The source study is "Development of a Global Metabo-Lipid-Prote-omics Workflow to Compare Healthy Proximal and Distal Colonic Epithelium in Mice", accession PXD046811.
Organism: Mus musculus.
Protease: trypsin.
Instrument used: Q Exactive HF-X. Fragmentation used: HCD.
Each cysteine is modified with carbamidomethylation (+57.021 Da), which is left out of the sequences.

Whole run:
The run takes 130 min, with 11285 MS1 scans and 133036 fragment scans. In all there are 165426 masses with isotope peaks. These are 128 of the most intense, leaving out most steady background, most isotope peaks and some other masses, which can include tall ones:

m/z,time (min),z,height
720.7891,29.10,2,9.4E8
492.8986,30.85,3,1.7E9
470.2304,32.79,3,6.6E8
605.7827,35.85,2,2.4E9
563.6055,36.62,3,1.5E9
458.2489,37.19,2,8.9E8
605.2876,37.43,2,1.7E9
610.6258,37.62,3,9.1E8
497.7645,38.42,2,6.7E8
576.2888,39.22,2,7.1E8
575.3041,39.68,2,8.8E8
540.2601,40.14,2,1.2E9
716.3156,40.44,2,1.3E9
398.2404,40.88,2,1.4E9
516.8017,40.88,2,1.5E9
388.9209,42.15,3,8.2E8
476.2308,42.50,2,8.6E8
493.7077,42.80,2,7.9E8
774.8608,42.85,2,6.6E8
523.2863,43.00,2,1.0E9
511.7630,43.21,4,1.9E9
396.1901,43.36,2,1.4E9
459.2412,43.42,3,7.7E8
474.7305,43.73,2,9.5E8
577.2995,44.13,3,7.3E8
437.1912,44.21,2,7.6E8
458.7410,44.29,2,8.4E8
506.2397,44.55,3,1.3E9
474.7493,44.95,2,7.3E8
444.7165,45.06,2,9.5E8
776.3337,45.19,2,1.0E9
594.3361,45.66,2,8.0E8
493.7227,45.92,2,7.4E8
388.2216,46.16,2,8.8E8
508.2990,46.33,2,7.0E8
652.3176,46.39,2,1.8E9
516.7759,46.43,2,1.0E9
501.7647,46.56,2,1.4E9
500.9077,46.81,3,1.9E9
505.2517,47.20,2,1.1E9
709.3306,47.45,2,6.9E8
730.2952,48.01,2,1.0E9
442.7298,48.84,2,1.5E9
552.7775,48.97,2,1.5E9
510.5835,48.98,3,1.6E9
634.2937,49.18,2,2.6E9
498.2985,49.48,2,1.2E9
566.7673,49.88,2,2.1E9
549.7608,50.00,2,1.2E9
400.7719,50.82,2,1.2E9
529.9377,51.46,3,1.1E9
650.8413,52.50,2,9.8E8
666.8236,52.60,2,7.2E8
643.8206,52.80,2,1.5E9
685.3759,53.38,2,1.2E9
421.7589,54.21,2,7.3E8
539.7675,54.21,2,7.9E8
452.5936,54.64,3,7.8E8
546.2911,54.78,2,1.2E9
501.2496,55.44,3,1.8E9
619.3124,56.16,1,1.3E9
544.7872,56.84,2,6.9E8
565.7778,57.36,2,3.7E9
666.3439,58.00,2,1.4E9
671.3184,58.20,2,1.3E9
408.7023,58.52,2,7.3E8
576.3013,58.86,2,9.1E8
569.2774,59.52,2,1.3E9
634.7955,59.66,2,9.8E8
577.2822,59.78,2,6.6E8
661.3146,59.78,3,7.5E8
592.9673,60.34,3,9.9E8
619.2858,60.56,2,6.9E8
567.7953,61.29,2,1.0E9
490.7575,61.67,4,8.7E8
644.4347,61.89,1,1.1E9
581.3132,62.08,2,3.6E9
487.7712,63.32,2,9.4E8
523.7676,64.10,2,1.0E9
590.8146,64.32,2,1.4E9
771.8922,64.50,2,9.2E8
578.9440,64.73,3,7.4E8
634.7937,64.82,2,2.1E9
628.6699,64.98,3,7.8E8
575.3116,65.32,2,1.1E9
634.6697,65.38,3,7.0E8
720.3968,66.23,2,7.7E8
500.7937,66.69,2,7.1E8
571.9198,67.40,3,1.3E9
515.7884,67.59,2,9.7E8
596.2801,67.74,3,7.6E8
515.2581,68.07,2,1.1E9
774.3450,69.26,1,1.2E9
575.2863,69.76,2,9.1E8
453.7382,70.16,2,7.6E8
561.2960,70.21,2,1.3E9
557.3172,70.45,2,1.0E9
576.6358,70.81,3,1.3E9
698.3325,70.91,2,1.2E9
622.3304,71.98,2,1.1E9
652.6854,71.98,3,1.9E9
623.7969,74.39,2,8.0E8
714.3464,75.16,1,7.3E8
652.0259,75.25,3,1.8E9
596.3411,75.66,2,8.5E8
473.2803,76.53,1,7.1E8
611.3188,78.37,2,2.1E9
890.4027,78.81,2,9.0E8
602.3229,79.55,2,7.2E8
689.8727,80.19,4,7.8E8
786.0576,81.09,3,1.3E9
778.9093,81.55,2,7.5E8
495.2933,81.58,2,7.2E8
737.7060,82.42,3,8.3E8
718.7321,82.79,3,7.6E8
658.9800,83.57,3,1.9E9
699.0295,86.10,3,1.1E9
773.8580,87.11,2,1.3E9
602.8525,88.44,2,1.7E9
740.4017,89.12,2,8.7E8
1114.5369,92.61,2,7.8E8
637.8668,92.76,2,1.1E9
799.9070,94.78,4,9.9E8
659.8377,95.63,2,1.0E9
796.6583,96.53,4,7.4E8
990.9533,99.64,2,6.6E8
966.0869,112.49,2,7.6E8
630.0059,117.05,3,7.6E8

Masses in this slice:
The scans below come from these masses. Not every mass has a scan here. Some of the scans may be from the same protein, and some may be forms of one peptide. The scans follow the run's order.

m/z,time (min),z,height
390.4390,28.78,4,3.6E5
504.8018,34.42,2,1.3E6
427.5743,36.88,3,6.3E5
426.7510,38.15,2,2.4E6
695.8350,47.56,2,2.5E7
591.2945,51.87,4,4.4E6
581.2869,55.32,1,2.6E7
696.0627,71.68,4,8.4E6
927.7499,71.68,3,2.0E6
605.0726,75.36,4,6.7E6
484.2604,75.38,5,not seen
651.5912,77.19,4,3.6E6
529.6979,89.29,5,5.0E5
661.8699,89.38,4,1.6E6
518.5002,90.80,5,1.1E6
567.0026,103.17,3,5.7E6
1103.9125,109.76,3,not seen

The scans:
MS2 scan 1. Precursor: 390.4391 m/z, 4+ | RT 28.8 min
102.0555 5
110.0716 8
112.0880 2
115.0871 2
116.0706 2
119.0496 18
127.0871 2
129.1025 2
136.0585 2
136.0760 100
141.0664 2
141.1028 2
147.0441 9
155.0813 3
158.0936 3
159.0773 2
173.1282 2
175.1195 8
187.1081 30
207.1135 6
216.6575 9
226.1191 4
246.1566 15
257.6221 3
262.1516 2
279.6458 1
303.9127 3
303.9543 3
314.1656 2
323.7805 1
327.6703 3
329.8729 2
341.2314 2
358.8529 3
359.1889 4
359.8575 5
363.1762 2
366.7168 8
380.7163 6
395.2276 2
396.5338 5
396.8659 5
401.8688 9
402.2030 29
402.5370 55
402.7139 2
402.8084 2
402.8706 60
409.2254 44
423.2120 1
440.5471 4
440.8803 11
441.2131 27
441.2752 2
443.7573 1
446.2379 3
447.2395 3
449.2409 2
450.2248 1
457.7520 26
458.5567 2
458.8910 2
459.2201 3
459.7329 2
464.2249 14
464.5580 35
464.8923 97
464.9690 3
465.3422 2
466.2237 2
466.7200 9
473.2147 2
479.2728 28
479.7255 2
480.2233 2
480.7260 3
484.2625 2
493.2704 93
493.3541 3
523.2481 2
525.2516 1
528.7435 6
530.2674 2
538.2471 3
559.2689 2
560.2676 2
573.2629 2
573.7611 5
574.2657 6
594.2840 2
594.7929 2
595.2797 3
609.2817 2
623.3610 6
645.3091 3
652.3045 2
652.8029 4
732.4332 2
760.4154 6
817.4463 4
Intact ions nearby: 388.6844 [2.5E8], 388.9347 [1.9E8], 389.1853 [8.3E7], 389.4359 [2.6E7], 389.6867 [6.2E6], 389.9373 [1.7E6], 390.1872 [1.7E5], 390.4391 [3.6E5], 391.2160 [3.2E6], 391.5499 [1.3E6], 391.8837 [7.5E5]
Identified fragments: -
First choice: unidentified

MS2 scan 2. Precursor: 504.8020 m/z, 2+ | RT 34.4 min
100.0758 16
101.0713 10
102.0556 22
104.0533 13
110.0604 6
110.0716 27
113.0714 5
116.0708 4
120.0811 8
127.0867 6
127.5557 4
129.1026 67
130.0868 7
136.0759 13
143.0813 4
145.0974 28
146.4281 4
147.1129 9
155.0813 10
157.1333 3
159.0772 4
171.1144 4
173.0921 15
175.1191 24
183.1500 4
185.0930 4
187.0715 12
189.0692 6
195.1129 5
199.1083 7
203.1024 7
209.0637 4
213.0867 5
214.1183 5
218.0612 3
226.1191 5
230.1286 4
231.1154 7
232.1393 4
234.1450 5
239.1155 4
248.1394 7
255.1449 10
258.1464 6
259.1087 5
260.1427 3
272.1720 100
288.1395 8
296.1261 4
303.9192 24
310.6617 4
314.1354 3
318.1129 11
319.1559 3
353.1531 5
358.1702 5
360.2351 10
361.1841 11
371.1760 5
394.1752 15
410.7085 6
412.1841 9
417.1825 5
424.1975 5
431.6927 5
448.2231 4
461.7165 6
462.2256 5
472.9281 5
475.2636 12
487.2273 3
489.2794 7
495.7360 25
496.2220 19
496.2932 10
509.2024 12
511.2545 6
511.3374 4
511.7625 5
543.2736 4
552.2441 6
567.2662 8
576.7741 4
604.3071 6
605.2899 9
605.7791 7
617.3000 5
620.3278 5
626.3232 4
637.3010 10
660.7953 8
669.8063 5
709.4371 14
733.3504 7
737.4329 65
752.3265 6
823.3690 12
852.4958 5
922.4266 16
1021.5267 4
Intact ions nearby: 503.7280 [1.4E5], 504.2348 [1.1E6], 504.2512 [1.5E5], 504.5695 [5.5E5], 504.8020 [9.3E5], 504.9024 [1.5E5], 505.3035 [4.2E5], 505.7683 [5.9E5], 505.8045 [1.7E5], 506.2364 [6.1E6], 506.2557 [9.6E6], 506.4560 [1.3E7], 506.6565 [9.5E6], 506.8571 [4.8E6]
Identified fragments:
imm. Q 101.0713
imm. E 102.0556
y1 175.1191
y2-17 255.1449
y2 272.1720
precursor-17^2 496.2932
b4 511.3374
y5 626.3232
a6 709.4371
b6 737.4329
y7 852.4958
First choice: RLIQPEPR (fairly confident)
From: a variant or close relative of Tensin-1 (Tns1, E9Q0S6)

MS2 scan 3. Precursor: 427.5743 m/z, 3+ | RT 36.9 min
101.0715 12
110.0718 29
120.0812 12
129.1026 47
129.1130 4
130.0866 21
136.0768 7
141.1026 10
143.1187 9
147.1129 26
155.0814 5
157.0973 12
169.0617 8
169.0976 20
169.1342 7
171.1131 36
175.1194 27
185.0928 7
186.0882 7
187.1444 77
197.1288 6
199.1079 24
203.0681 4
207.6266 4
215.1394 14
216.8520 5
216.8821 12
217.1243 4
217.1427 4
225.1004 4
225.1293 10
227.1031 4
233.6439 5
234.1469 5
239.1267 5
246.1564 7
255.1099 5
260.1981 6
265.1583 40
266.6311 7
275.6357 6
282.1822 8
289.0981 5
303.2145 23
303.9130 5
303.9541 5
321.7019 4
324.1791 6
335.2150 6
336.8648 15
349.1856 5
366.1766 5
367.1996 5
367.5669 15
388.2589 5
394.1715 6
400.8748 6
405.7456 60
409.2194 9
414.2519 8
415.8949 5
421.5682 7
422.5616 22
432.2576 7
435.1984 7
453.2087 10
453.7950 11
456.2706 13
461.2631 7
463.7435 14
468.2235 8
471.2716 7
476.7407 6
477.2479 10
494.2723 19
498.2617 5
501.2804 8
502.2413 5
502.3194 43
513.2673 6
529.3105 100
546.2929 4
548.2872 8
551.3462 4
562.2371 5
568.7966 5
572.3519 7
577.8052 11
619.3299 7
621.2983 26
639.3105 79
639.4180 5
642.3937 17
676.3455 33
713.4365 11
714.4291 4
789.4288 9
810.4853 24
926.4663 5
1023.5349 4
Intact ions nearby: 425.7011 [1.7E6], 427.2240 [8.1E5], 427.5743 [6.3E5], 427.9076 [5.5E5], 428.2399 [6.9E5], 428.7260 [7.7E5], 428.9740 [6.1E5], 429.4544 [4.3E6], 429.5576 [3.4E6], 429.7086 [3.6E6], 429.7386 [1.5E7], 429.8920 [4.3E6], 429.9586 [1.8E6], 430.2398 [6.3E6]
Identified fragments:
a1 101.0715
imm. R 129.1130
b2-17 169.0617
y1 175.1194
b2 186.0882
y3-18^2 207.6266
b3-18 255.1099
y4^2 265.1583
internal PAL 282.1822
y2 303.2145
y5^2 321.7019
y9^3 336.8648
internal PTPA 367.1996
y7^2 405.7456
precursor-18^3 421.5682
y3 432.2576
b5-18 453.2087
y8^2 456.2706
y4 529.3105
b7-18 621.2983
b7 639.3105
y5 642.3937
y6 713.4365
y7 810.4853
First choice: QGSPTPALPEKR (fairly confident)
From: Tensin-1 (Tns1, E9Q0S6)
Probable co-eluting peptide: KEVHLGACGALK [z=3] - y1 147.1129, y2 260.1981, y4 388.2589, b4 494.2723, y5 548.2872, y7 676.3455, y8 789.4288

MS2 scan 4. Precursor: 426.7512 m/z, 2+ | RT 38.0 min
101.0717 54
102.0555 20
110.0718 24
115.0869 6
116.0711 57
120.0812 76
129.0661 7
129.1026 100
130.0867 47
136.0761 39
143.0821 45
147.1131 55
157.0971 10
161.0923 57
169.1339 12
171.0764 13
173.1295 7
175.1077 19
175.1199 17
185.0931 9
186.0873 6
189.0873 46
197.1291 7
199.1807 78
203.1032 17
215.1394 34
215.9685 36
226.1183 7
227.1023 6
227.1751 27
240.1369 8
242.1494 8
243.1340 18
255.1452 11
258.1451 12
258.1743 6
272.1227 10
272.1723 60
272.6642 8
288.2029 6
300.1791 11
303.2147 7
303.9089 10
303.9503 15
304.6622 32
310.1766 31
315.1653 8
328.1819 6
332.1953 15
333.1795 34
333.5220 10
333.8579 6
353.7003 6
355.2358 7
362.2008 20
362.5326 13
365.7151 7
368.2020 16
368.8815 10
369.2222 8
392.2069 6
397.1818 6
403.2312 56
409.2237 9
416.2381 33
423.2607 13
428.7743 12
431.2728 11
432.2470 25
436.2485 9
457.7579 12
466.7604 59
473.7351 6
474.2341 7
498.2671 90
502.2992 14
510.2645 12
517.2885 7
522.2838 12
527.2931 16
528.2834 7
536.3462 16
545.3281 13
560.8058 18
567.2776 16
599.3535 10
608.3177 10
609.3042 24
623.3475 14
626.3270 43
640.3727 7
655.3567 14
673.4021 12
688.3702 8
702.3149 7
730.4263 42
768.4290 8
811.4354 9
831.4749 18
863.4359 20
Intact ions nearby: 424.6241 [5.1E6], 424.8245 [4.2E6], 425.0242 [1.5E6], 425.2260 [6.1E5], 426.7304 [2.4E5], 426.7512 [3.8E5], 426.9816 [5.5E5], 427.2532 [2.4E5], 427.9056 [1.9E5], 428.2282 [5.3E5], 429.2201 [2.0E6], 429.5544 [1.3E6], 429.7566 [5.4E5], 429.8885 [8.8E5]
Compared with scan 2, this peptide measures about 156.10 Da lighter. Shared peaks include scan 2's y1, y2 and y5. Moved by the same mass: scan 2's b4 to 355.2358 (b3 here).
Identified fragments:
imm. Q 101.0717
imm. E 102.0555
y1 175.1199
a2 199.1807
b2 227.1751
y2-17 255.1452
y2 272.1723
y5-18^2 304.6622
b3 355.2358
y4 498.2671
y5-18 608.3177
y5-17 609.3042
y5 626.3270
First choice: LIQPEPR (leaning)
From: a variant or close relative of Tensin-1 (Tns1, E9Q0S6), if the peptide is right

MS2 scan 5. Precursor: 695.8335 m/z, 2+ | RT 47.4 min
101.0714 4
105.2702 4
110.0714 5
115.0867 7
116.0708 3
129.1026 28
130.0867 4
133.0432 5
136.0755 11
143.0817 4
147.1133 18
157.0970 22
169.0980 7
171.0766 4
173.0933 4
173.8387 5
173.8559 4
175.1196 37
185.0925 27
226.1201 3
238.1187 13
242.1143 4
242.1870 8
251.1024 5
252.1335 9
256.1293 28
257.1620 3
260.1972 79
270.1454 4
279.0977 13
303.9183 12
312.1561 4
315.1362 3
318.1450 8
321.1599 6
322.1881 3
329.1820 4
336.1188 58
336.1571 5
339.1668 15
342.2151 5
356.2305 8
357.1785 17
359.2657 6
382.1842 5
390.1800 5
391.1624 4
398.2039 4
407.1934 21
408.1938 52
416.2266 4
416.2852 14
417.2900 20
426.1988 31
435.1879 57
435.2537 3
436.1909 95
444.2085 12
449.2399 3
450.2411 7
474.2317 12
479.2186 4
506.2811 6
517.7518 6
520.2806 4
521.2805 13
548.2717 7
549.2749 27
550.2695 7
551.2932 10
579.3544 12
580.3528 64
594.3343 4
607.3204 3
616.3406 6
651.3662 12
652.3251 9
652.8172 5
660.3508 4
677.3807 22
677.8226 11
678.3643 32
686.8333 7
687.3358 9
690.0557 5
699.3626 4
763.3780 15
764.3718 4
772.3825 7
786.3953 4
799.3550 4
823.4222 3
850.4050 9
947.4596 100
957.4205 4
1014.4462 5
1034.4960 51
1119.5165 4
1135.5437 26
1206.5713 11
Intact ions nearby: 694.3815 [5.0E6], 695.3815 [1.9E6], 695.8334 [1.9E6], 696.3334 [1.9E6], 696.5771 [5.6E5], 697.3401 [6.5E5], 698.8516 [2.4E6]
Identified fragments:
a2 157.0970
y1 175.1196
b2 185.0925
b3-18 238.1187
internal PAT-18 252.1335
b3 256.1293
internal PAT 270.1454
y2 322.1881
a4 329.1820
b4-18 339.1668
b4 357.1785
y7^2 382.1842
b5-18 426.1988
b5 444.2085
y9^2 474.2317
y10^2 517.7518
y5 551.2932
y13^2 652.3251
precursor-18^2 686.8333
precursor-18^2 13C 687.3358
y7 763.3780
y8 850.4050
y9 947.4596
y10 1034.4960
y11 1135.5437
y12 1206.5713
First choice: SPATSPSPDSAAFR (confident)
From: Tensin-1 (Tns1, E9Q0S6)

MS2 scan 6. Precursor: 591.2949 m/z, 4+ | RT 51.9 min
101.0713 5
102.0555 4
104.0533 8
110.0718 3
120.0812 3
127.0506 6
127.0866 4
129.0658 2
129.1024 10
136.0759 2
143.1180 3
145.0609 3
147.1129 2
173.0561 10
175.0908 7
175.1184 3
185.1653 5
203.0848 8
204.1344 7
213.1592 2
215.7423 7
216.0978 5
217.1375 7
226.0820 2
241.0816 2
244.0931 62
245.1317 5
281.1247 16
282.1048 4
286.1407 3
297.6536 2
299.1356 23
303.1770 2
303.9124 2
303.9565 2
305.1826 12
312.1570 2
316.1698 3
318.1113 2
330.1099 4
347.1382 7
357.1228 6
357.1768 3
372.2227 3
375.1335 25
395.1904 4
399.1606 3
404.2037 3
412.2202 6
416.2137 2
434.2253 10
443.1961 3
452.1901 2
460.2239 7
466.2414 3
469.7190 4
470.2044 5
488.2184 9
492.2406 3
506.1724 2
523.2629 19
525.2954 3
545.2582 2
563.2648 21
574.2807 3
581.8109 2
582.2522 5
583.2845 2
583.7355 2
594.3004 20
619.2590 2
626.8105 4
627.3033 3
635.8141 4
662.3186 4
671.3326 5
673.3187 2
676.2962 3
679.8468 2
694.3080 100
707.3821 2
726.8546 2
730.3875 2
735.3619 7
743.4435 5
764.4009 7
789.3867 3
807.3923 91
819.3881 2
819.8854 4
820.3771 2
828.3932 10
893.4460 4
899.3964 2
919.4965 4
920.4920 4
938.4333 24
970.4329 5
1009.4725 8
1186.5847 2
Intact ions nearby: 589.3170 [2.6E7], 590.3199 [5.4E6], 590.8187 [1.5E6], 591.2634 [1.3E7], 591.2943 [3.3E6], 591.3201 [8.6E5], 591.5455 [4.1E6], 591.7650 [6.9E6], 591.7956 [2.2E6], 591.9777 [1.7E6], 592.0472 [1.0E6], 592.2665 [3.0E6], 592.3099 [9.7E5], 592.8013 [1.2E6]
Identified fragments:
imm. Q 101.0713
imm. E 102.0555
imm. H 110.0718
imm. Y 136.0759
y1 175.1184
y5^2 297.6536
y2 303.1770
b4 399.1606
b5-18 452.1901
y3 466.2414
b5 470.2044
y4 523.2629
b11-18^2 583.2845
y5 594.3004
b12-18^2 626.8105
b12-17^2 627.3033
b12^2 635.8141
b7-18 662.3186
b13^2 671.3326
y6 707.3821
b14-17^2 726.8546
b14^2 735.3619
y7 764.4009
b16-18^2 819.3881
b16-17^2 819.8854
b16^2 828.3932
y8 893.4460
First choice: SSHSAPIRPSYSAQEGLAGYQR (confident)
From: Tensin-1 (Tns1, E9Q0S6)

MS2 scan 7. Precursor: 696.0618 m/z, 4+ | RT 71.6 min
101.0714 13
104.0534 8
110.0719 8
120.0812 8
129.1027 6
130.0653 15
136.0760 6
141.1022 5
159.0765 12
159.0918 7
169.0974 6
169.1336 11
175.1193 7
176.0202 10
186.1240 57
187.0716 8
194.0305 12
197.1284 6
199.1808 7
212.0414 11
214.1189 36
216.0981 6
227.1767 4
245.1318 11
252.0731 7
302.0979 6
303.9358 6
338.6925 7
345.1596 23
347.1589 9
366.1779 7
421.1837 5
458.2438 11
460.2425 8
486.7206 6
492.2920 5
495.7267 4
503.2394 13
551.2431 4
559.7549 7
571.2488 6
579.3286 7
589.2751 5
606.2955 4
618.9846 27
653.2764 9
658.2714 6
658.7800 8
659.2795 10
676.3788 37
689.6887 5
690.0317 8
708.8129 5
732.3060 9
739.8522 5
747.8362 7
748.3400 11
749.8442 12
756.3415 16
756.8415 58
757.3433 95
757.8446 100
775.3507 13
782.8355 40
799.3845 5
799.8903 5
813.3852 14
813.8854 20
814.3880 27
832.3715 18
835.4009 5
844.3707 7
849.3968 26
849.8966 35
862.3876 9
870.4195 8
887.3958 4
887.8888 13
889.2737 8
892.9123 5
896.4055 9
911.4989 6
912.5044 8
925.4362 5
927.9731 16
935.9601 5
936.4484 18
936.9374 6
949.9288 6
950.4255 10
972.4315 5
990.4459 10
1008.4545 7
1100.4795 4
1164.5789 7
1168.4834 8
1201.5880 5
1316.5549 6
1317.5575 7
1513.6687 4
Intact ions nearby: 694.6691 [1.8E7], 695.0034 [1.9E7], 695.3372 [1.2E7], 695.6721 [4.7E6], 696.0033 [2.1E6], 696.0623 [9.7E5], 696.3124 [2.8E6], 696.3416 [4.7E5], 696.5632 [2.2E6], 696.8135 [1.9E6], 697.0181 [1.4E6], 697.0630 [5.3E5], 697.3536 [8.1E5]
Identified fragments:
imm. Q 101.0714
imm. H 110.0719
imm. F 120.0812
a2 159.0765
imm. W 159.0918
y1 175.1193
b2 187.0716
y6^2 338.6925
b4 421.1837
b9-18^2 486.7206
y4 492.2920
b9^2 495.7267
b10-17^2 551.2431
b10^2 559.7549
y5 579.3286
b6 589.2751
y11^2 653.2764
y6 676.3788
y13^2 732.3060
b7-18 757.3433
b7 775.3507
y14^2 782.8355
y15^2 832.3715
b8-18 844.3707
b8 862.3876
b16^2 887.3958
y16-17^2 887.8888
y16^2 896.4055
b9-18 972.4315
b9 990.4459
y9 1008.4545
b10-18 1100.4795
y10 1168.4834
First choice: EGPHPAWSQQVTSAHCGCDPSGLFR (confident)
From: Tensin-1 (Tns1, E9Q0S6)
Probable co-eluting peptide: NVMLLPVGSADDGAHSQNEK [z=3] - b2 214.1189, b3 345.1596, b4 458.2438, y7 813.3852, b9 911.4989

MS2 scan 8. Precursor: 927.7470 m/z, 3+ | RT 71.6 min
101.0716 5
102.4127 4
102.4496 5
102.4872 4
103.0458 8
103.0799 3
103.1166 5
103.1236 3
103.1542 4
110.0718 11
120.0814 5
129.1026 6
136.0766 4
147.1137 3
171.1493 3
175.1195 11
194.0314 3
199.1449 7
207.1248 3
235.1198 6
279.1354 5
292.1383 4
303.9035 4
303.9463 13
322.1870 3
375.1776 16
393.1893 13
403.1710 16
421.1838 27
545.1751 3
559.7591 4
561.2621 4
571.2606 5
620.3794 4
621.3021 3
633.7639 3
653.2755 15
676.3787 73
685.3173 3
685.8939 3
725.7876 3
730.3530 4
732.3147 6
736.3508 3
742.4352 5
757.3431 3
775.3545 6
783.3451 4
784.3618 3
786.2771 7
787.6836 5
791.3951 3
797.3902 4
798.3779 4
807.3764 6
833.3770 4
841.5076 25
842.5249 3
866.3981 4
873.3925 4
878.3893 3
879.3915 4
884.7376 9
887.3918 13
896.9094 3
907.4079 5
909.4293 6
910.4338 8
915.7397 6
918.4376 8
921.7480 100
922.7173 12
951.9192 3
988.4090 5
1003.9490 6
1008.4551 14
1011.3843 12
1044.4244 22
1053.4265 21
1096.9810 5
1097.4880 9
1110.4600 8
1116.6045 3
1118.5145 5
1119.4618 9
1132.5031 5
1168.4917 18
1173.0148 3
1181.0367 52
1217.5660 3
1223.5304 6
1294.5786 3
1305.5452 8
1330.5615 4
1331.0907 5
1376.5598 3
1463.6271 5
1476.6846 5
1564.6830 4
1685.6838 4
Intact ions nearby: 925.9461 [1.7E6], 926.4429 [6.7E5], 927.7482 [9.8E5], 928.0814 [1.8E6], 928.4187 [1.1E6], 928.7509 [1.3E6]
The same neutral mass as scan 7, in a different charge state and at about the same time. The peaks in common include that scan's b10^2, b16^2, y1, y6, y9, y10, y11^2 and y13^2.
Identified fragments:
imm. Q 101.0716
imm. H 110.0718
imm. F 120.0814
y1 175.1195
internal PH-28 207.1248
internal PH 235.1198
internal GPH 292.1383
y2 322.1870
a4 393.1893
b4-18 403.1710
b4 421.1838
b10^2 559.7591
b6-18 571.2606
y11^2 653.2755
y6 676.3787
y13^2 732.3147
b7-18 757.3431
b7 775.3545
y7 791.3951
b15-18^2 798.3779
b15^2 807.3764
y22^3 833.3770
b16-18^2 878.3893
y24^3 884.7376
b16^2 887.3918
precursor-18^3 921.7480
y17-17^2 951.9192
y18^2 1003.9490
y9 1008.4551
b19-18^2 1044.4244
b19^2 1053.4265
y19^2 1096.9810
y19^2 13C 1097.4880
b10 1118.5145
y20^2 1132.5031
y10 1168.4917
y21^2 1181.0367
b11 1217.5660
y11 1305.5452
y12 1376.5598
y13 1463.6271
b14 1476.6846
y14 1564.6830
First choice: EGPHPAWSQQVTSAHCGCDPSGLFR (confident)
From: Tensin-1 (Tns1, E9Q0S6)

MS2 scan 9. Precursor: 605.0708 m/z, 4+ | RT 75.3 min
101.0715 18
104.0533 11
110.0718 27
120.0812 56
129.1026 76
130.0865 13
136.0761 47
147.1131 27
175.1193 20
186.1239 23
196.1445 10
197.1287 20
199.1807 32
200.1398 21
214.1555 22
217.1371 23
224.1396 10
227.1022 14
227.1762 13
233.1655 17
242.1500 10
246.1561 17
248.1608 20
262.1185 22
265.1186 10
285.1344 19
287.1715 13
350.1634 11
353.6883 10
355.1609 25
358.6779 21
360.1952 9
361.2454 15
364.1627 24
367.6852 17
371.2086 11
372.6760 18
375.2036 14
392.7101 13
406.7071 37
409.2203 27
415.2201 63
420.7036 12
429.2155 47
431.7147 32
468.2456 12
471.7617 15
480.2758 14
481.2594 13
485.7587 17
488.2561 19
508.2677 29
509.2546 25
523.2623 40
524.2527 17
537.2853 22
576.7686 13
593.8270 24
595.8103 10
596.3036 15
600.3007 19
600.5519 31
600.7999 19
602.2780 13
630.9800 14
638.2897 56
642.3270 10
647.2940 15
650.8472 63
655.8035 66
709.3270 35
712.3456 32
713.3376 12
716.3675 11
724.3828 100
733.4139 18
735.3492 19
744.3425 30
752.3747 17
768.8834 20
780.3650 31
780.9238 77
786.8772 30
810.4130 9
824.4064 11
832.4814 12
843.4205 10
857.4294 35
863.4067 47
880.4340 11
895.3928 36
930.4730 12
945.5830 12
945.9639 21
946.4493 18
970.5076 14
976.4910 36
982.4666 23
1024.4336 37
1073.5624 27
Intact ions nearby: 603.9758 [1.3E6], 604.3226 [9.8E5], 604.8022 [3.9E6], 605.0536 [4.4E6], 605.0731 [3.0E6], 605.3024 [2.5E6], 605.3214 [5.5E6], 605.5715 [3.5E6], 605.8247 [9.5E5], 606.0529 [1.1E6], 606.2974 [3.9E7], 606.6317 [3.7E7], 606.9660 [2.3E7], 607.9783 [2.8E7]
Identified fragments:
imm. Q 101.0715
imm. H 110.0718
imm. F 120.0812
y1-18 129.1026
y1-17 130.0865
imm. Y 136.0761
y1 147.1131
y2 248.1608
y3 361.2454
b7-17^2 364.1627
b7^2 372.6760
internal LFN 375.2036
b8-17^2 420.7036
b8^2 429.2155
b9^2 485.7587
y9^2 537.2853
y10^2 593.8270
y11-17^2 642.3270
y11^2 650.8472
b13^2 716.3675
y12^2 724.3828
b7 744.3425
y13^2 780.9238
b8 857.4294
b9 970.5076
y9 1073.5624
First choice: SKHGGNYLLFNLSEQRPDITK (confident)
From: Tensin-1 (Tns1, E9Q0S6)

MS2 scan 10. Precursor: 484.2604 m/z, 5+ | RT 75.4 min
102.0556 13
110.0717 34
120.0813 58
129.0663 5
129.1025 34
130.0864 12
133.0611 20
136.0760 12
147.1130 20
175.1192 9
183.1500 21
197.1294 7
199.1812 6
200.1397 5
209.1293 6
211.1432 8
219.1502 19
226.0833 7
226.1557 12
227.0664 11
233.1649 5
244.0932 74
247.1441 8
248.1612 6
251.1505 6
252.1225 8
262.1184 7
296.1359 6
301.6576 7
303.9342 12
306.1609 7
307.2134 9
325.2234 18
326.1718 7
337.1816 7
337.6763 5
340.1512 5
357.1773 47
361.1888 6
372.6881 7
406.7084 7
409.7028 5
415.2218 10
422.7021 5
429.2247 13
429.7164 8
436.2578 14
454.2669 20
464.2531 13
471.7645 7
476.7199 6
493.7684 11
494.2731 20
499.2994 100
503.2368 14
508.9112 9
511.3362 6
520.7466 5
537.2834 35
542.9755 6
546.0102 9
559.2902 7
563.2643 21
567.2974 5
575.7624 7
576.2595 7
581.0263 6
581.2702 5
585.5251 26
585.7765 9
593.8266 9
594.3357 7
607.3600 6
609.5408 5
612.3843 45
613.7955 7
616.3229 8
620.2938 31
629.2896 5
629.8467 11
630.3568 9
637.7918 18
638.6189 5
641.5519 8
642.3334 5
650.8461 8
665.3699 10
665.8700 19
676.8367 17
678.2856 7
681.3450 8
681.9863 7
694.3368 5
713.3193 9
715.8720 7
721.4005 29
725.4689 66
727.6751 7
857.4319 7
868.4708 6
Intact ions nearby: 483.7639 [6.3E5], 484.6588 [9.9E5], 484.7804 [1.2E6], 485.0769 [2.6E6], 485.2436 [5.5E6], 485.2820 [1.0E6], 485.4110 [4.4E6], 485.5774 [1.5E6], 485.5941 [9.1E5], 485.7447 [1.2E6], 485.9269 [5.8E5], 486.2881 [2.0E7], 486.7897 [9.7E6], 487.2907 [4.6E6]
The same neutral mass as scan 9, in a different charge state and at about the same time. The peaks in common include that scan's b8, b8^2, y1, y2, y9^2, y10^2 and y11^2.
Identified fragments:
imm. E 102.0556
imm. H 110.0717
imm. F 120.0813
y1-18 129.1025
y1-17 130.0864
imm. Y 136.0760
y1 147.1130
y2 248.1612
internal PDI 326.1718
b8^2 429.2247
y8^2 493.7684
y9^2 537.2834
b10^2 559.2902
b6-18 563.2643
b6 581.2702
y10^2 593.8266
b11^2 616.3229
y11-17^2 642.3334
y11^2 650.8461
y12-17^2 715.8720
b8 857.4319
First choice: SKHGGNYLLFNLSEQRPDITK (fairly confident)
From: Tensin-1 (Tns1, E9Q0S6)

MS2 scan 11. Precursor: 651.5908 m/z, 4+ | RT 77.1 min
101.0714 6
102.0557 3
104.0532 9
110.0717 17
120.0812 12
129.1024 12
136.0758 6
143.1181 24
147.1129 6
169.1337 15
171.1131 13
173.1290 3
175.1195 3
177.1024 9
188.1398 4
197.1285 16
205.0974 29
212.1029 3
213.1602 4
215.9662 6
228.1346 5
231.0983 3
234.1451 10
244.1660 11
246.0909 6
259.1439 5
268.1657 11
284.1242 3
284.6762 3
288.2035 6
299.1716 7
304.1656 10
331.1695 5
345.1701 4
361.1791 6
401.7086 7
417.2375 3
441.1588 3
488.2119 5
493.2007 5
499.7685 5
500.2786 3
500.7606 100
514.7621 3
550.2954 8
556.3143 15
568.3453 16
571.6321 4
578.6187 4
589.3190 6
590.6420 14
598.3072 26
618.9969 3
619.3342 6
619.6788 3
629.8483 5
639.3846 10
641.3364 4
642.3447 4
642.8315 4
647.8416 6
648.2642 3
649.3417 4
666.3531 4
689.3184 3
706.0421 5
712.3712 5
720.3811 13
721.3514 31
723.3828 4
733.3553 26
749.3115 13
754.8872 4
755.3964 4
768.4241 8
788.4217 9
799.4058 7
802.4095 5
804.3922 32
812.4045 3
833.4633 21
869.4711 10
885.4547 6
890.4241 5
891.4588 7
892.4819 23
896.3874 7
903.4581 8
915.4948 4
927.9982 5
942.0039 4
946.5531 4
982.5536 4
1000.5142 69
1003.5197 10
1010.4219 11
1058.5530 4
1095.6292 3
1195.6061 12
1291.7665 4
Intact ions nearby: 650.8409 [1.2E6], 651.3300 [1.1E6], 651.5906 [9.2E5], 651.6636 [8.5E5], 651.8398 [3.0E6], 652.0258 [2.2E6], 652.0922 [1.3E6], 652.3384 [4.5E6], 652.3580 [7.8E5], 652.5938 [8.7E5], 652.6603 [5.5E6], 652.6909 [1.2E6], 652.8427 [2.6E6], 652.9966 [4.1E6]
Identified fragments:
imm. E 102.0557
imm. M 104.0532
imm. H 110.0717
imm. F 120.0812
y1-18 129.1024
y1 147.1129
y2 234.1451
b2 246.0909
y6^2 361.1791
y9^2 514.7621
b14^3 571.6321
b15^3 590.6420
b11^2 666.3531
y18^3 706.0421
y6 721.3514
y13^2 754.8872
b13^2 788.4217
b15^2 885.4547
y8 891.4588
b16^2 942.0039
y18^2 1058.5530
First choice: MNNKPLFLHHVIMHGIPNFESK (fairly confident)
From: Tensin-1 (Tns1, E9Q0S6)
Probable co-eluting peptide: VAPEEHPVLLTEAPLNPK [z=3] - b2 171.1131, y2 244.1660, b3 268.1657, y5 568.3453, y6 639.3846, y7 768.4241, y8 869.4711, y9 982.5536, y12 1291.7665

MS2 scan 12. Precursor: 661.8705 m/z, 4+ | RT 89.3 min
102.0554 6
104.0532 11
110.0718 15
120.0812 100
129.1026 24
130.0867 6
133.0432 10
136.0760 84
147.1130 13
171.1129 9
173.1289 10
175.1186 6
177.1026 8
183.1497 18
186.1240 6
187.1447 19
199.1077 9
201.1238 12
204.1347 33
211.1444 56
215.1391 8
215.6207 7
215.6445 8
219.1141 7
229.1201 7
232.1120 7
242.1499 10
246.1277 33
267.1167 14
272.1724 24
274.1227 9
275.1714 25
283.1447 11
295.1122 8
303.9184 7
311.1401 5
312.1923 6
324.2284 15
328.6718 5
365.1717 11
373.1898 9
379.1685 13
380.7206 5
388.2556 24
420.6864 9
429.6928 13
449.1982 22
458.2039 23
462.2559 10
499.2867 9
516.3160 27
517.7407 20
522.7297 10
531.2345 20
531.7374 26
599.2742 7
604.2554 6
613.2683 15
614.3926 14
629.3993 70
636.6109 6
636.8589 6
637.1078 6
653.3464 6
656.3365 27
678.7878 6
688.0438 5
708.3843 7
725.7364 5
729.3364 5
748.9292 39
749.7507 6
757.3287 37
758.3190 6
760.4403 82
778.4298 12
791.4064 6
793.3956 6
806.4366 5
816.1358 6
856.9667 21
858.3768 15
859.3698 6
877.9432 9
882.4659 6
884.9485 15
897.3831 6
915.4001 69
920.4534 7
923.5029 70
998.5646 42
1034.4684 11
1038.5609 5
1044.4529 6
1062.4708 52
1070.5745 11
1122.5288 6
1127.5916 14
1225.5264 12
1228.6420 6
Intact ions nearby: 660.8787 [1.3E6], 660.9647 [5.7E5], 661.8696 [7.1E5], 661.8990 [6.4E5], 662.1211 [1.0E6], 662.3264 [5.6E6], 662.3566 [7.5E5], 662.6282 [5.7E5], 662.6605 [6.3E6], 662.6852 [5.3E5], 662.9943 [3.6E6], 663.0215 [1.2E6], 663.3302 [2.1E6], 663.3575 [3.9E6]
Identified fragments:
imm. E 102.0554
imm. H 110.0718
a2 171.1129
y1 175.1186
b2 199.1077
y2 272.1724
b3 312.1923
y6^2 328.6718
y24^4 636.6109
y24^4 13C 636.8589
y24^4 13C2 637.1078
y6 656.3365
y19^3 688.0438
y13^2 708.3843
y20^3 725.7364
y22^3 778.4298
y7 793.3956
y16^2 882.4659
First choice: TPLSALGLKPHNPADILLHPTGEPR (fairly confident)
From: a variant or close relative of Tensin-1 (Tns1, E9Q0S6)
Probable co-eluting peptide: CVRDPETGFYMLQLAGK [z=3] - y1 147.1130, y2 204.1347, y3 275.1714, y4 388.2556, y5 516.3160, b4 531.2345, y6 629.3993, b6 757.3287, y7 760.4403, b7 858.3768, b8 915.4001, y8 923.5029, b9 1062.4708, y9 1070.5745, y10 1127.5916, b10 1225.5264, y11 1228.6420

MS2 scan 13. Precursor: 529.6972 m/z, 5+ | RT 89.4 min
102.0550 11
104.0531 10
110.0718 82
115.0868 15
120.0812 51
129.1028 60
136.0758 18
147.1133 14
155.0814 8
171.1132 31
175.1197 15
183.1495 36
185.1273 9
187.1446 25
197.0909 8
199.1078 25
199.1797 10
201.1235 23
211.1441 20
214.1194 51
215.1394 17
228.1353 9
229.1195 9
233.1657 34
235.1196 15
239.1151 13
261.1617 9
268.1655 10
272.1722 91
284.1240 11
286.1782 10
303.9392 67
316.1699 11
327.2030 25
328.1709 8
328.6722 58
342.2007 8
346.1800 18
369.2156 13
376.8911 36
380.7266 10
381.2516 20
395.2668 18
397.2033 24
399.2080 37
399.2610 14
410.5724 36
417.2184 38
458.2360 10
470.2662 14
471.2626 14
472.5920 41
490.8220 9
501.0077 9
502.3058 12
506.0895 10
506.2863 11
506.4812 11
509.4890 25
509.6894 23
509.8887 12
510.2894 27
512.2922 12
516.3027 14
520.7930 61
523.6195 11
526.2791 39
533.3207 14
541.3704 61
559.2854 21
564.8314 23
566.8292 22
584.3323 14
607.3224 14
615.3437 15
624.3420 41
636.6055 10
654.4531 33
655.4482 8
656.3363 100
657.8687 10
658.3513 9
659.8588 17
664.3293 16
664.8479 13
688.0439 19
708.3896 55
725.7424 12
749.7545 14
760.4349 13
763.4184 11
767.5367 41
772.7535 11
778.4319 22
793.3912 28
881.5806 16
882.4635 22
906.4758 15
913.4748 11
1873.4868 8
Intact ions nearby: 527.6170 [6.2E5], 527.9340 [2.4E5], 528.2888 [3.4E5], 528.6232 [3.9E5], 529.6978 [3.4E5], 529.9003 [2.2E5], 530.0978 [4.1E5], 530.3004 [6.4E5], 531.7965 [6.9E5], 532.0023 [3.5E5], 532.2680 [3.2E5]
Same neutral mass as scan 12, in a different charge state and at about the same time. Recurring here: scan 12's y6, y6^2, y7, y13^2, y16^2, y19^3, y20^3 and y22^3.
Identified fragments:
imm. E 102.0550
imm. H 110.0718
a2 171.1132
y1 175.1197
b2 199.1078
y2 272.1722
internal PAD 284.1240
y6^2 328.6722
internal DIL 342.2007
internal PLSA 369.2156
y7^2 397.2033
b12^3 410.5724
y4 458.2360
b5 470.2662
y13^3 472.5920
y24^5 509.4890
y24^5 13C 509.6894
y24^5 13C2 509.8887
y9^2 510.2894
y5 559.2854
y10^2 566.8292
y11^2 624.3420
y6 656.3363
y12^2 659.8588
y19^3 688.0439
y13^2 708.3896
y20^3 725.7424
y22^3 778.4319
y7 793.3912
y16^2 882.4635
y8 906.4758
First choice: TPLSALGLKPHNPADILLHPTGEPR (confident)
From: a variant or close relative of Tensin-1 (Tns1, E9Q0S6)

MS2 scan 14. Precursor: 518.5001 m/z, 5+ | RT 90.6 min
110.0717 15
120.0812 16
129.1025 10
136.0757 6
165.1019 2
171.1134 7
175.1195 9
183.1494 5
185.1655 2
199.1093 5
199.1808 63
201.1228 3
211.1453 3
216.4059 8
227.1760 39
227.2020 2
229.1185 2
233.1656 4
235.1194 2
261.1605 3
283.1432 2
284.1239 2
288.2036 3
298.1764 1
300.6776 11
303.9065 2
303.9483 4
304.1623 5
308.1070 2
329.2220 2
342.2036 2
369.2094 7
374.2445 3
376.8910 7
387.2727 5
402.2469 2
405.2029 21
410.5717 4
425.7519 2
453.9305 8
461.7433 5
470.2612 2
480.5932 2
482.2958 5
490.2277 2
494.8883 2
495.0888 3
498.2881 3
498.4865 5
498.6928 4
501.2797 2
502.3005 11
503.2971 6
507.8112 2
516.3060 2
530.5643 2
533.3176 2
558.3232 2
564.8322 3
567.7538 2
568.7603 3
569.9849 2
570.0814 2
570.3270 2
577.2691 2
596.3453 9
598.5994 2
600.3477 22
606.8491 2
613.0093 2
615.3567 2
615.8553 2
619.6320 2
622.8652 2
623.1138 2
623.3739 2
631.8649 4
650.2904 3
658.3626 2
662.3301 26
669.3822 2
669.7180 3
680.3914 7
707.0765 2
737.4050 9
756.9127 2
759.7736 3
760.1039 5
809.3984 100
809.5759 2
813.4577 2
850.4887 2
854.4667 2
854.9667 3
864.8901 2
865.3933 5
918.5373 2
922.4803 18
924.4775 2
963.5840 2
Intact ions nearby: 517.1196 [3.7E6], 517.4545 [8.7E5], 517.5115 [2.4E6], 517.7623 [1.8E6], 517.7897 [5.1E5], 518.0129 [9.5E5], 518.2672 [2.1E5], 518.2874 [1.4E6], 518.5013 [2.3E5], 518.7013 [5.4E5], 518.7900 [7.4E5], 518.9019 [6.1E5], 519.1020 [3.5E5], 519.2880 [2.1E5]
Identified fragments:
imm. H 110.0717
a2 171.1134
y1 175.1195
b2 199.1093
internal NPA 283.1432
internal PAD 284.1239
internal PLS 298.1764
y6^2 300.6776
internal DIL 342.2036
y7^2 369.2094
y4 402.2469
b12^3 410.5717
y8^2 425.7519
y13^3 453.9305
b5 470.2612
y9^2 482.2958
y24^5 498.2881
y24^5 13C 498.4865
y5 503.2971
y16^3 569.9849
y11^2 596.3453
y6 600.3477
b12-17^2 606.8491
b12^2 615.3567
b12^2 13C 615.8553
y12-18^2 622.8652
internal PADILL 623.3739
y12^2 631.8649
y19^3 669.3822
y19^3 13C 669.7180
y13^2 680.3914
y20^3 707.0765
y7 737.4050
b15^2 756.9127
y22^3 759.7736
y22^3 13C 760.1039
b16^2 813.4577
y8 850.4887
y16^2 854.4667
y16^2 13C 854.9667
y9 963.5840
First choice: TPLSALGLKPHNPADILLHPTGVAR (confident)
From: Tensin-1 (Tns1, E9Q0S6)
Probable co-eluting peptide: ILFCDVLR [z=2] - b2 227.1760, y2 288.2036, b3 374.2445, y3 387.2727, y4 502.3005, y5 662.3301, y6 809.3984, y7 922.4803

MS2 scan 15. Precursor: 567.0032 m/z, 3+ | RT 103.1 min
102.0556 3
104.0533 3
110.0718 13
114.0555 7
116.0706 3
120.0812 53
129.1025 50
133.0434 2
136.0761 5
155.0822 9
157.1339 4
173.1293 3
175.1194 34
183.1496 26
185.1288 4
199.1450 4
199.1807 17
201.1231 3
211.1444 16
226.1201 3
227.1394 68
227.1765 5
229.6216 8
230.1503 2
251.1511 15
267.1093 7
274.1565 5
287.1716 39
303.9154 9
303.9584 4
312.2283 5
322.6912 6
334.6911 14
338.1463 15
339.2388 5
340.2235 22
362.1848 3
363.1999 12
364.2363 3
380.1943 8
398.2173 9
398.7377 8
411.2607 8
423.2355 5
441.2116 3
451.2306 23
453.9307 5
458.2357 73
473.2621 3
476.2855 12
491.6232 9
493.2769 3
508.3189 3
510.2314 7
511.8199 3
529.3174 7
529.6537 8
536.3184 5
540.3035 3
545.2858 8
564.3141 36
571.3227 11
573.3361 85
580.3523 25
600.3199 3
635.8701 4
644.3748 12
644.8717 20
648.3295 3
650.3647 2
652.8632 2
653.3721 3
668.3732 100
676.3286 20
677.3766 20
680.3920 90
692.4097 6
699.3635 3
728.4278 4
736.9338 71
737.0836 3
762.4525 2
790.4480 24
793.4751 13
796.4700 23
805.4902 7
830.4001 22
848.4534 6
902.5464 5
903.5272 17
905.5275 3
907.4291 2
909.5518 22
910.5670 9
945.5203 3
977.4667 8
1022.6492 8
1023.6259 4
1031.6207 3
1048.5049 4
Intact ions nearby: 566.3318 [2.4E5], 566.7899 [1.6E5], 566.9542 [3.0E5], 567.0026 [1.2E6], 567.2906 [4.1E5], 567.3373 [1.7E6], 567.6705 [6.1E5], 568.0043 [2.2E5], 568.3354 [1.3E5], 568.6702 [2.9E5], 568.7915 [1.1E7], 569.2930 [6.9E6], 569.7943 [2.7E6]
Identified fragments:
imm. E 102.0556
imm. H 110.0718
b1 114.0555
internal LA-28 157.1339
y1 175.1194
internal PL-28 183.1496
internal LA 185.1288
a2 199.1450
internal LL-28 199.1807
internal PL 211.1444
b2 227.1394
internal LL 227.1765
y4^2 229.6216
internal HL 251.1511
internal EH 267.1093
a3 312.2283
y6^2 334.6911
internal AEH 338.1463
internal LKP 339.2388
b3 340.2235
internal EHL-18 362.1848
internal HLL 364.2363
internal EHL 380.1943
y7^2 398.7377
b4 411.2607
y4-17 441.2116
internal LAEH 451.2306
y12^3 453.9307
y4 458.2357
y13^3 491.6232
internal EHLL 493.2769
y9^2 511.8199
y14^3 529.3174
y14^3 13C 529.6537
b5 540.3035
y5 571.3227
y10^2 580.3523
y11-18^2 635.8701
y11^2 644.8717
y6-18 650.3647
y6 668.3732
y12^2 680.3920
y13-17^2 728.4278
y13^2 736.9338
a7 762.4525
b7 790.4480
y14^2 793.4751
y7 796.4700
b8 903.5272
y8 909.5518
b9 1031.6207
First choice: [Acetyl]-ALLAEHLLKPLPADR (confident)
From: Glycolipid transfer protein (Gltp, Q9JL62)

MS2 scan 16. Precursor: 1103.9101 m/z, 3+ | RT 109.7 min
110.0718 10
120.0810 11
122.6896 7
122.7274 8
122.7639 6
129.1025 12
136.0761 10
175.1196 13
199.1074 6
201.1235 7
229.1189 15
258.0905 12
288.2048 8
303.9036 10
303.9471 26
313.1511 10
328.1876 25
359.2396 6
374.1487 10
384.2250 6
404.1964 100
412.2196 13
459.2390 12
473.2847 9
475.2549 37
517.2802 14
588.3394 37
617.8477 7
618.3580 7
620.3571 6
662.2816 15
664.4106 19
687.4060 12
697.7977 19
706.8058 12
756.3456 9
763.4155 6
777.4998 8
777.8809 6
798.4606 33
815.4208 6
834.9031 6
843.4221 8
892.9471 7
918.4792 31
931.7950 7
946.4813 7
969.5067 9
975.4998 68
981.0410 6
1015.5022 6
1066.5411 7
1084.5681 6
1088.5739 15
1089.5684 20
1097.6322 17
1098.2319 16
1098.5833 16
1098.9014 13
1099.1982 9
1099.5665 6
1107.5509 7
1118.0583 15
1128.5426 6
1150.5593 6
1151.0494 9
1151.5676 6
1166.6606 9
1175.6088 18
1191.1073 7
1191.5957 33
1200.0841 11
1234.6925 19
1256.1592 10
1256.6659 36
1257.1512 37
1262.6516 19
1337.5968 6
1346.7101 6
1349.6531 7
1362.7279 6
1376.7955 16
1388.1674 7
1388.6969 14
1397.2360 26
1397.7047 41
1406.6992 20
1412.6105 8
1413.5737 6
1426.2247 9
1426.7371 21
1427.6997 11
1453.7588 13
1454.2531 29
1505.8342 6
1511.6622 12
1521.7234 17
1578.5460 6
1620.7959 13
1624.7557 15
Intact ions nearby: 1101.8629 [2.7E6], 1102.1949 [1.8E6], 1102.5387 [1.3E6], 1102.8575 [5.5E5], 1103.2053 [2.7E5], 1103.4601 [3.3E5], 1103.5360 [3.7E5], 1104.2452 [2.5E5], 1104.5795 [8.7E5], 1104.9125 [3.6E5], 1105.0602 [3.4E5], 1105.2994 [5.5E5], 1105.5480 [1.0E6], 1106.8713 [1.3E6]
Identified fragments:
imm. H 110.0718
imm. F 120.0810
y1-18 129.1025
imm. Y 136.0761
y3 404.1964
b4 459.2390
y4 517.2802
y11^2 617.8477
y13^2 763.4155
b15-18^2 777.8809
y7 798.4606
b16-17^2 834.9031
b16^2 843.4221
b17^2 892.9471
y10 1097.6322
precursor-17^3 1098.2319
b21^2 1150.5593
b22-18^2 1191.1073
b22-17^2 1191.5957
b22^2 1200.0841
y11 1234.6925
y23^2 1256.1592
b26-17^2 1388.6969
b26^2 1397.2360
y26^2 1426.2247
y26^2 13C 1426.7371
b27^2 1453.7588
b27^2 13C 1454.2531
First choice: LKGCPNEPNFGSLSALVYQHSVIPLALPCK (fairly confident)
From: Tensin-1 (Tns1, E9Q0S6)
Probable co-eluting peptide: DIVFLVDGSSSLGPSNFNAIR [z=2] - y1 175.1196, b2 229.1189, y2 288.2048, b3 328.1876, y3 359.2396, y4 473.2847, b4 475.2549, b5 588.3394, b6 687.4060, y8 918.4792, b9 946.4813, y9 975.4998, y11 1175.6088, y12 1262.6516, y14 1406.6992, y15 1521.7234, y16 1620.7959

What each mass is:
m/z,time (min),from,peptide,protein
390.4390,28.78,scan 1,unassigned,-
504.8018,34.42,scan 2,RLIQPEPR,a variant or close relative of Tns1
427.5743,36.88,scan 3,QGSPTPALPEKR,Tns1
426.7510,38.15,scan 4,LIQPEPR (uncertain),"a variant or close relative of Tns1, if the peptide is right"
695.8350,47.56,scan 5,SPATSPSPDSAAFR,Tns1
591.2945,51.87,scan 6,SSHSAPIRPSYSAQEGLAGYQR,Tns1
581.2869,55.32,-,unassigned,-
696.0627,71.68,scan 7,EGPHPAWSQQVTSAHCGCDPSGLFR,Tns1
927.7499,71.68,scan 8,EGPHPAWSQQVTSAHCGCDPSGLFR,Tns1
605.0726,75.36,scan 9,SKHGGNYLLFNLSEQRPDITK,Tns1
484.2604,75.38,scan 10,SKHGGNYLLFNLSEQRPDITK,Tns1
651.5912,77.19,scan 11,MNNKPLFLHHVIMHGIPNFESK,Tns1
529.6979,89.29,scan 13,TPLSALGLKPHNPADILLHPTGEPR,a variant or close relative of Tns1
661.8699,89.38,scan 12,TPLSALGLKPHNPADILLHPTGEPR,a variant or close relative of Tns1
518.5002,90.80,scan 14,TPLSALGLKPHNPADILLHPTGVAR,Tns1
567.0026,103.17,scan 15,[Acetyl]-ALLAEHLLKPLPADR,Gltp
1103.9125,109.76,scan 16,LKGCPNEPNFGSLSALVYQHSVIPLALPCK,Tns1

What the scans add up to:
- Scans 2, 3, 5, 6, 7, 8, 9, 10, 11, 12, 13, 14 and 16: 10 peptides of Tensin-1 (Tns1, E9Q0S6) or of its close relatives. Scan 4 may belong here too.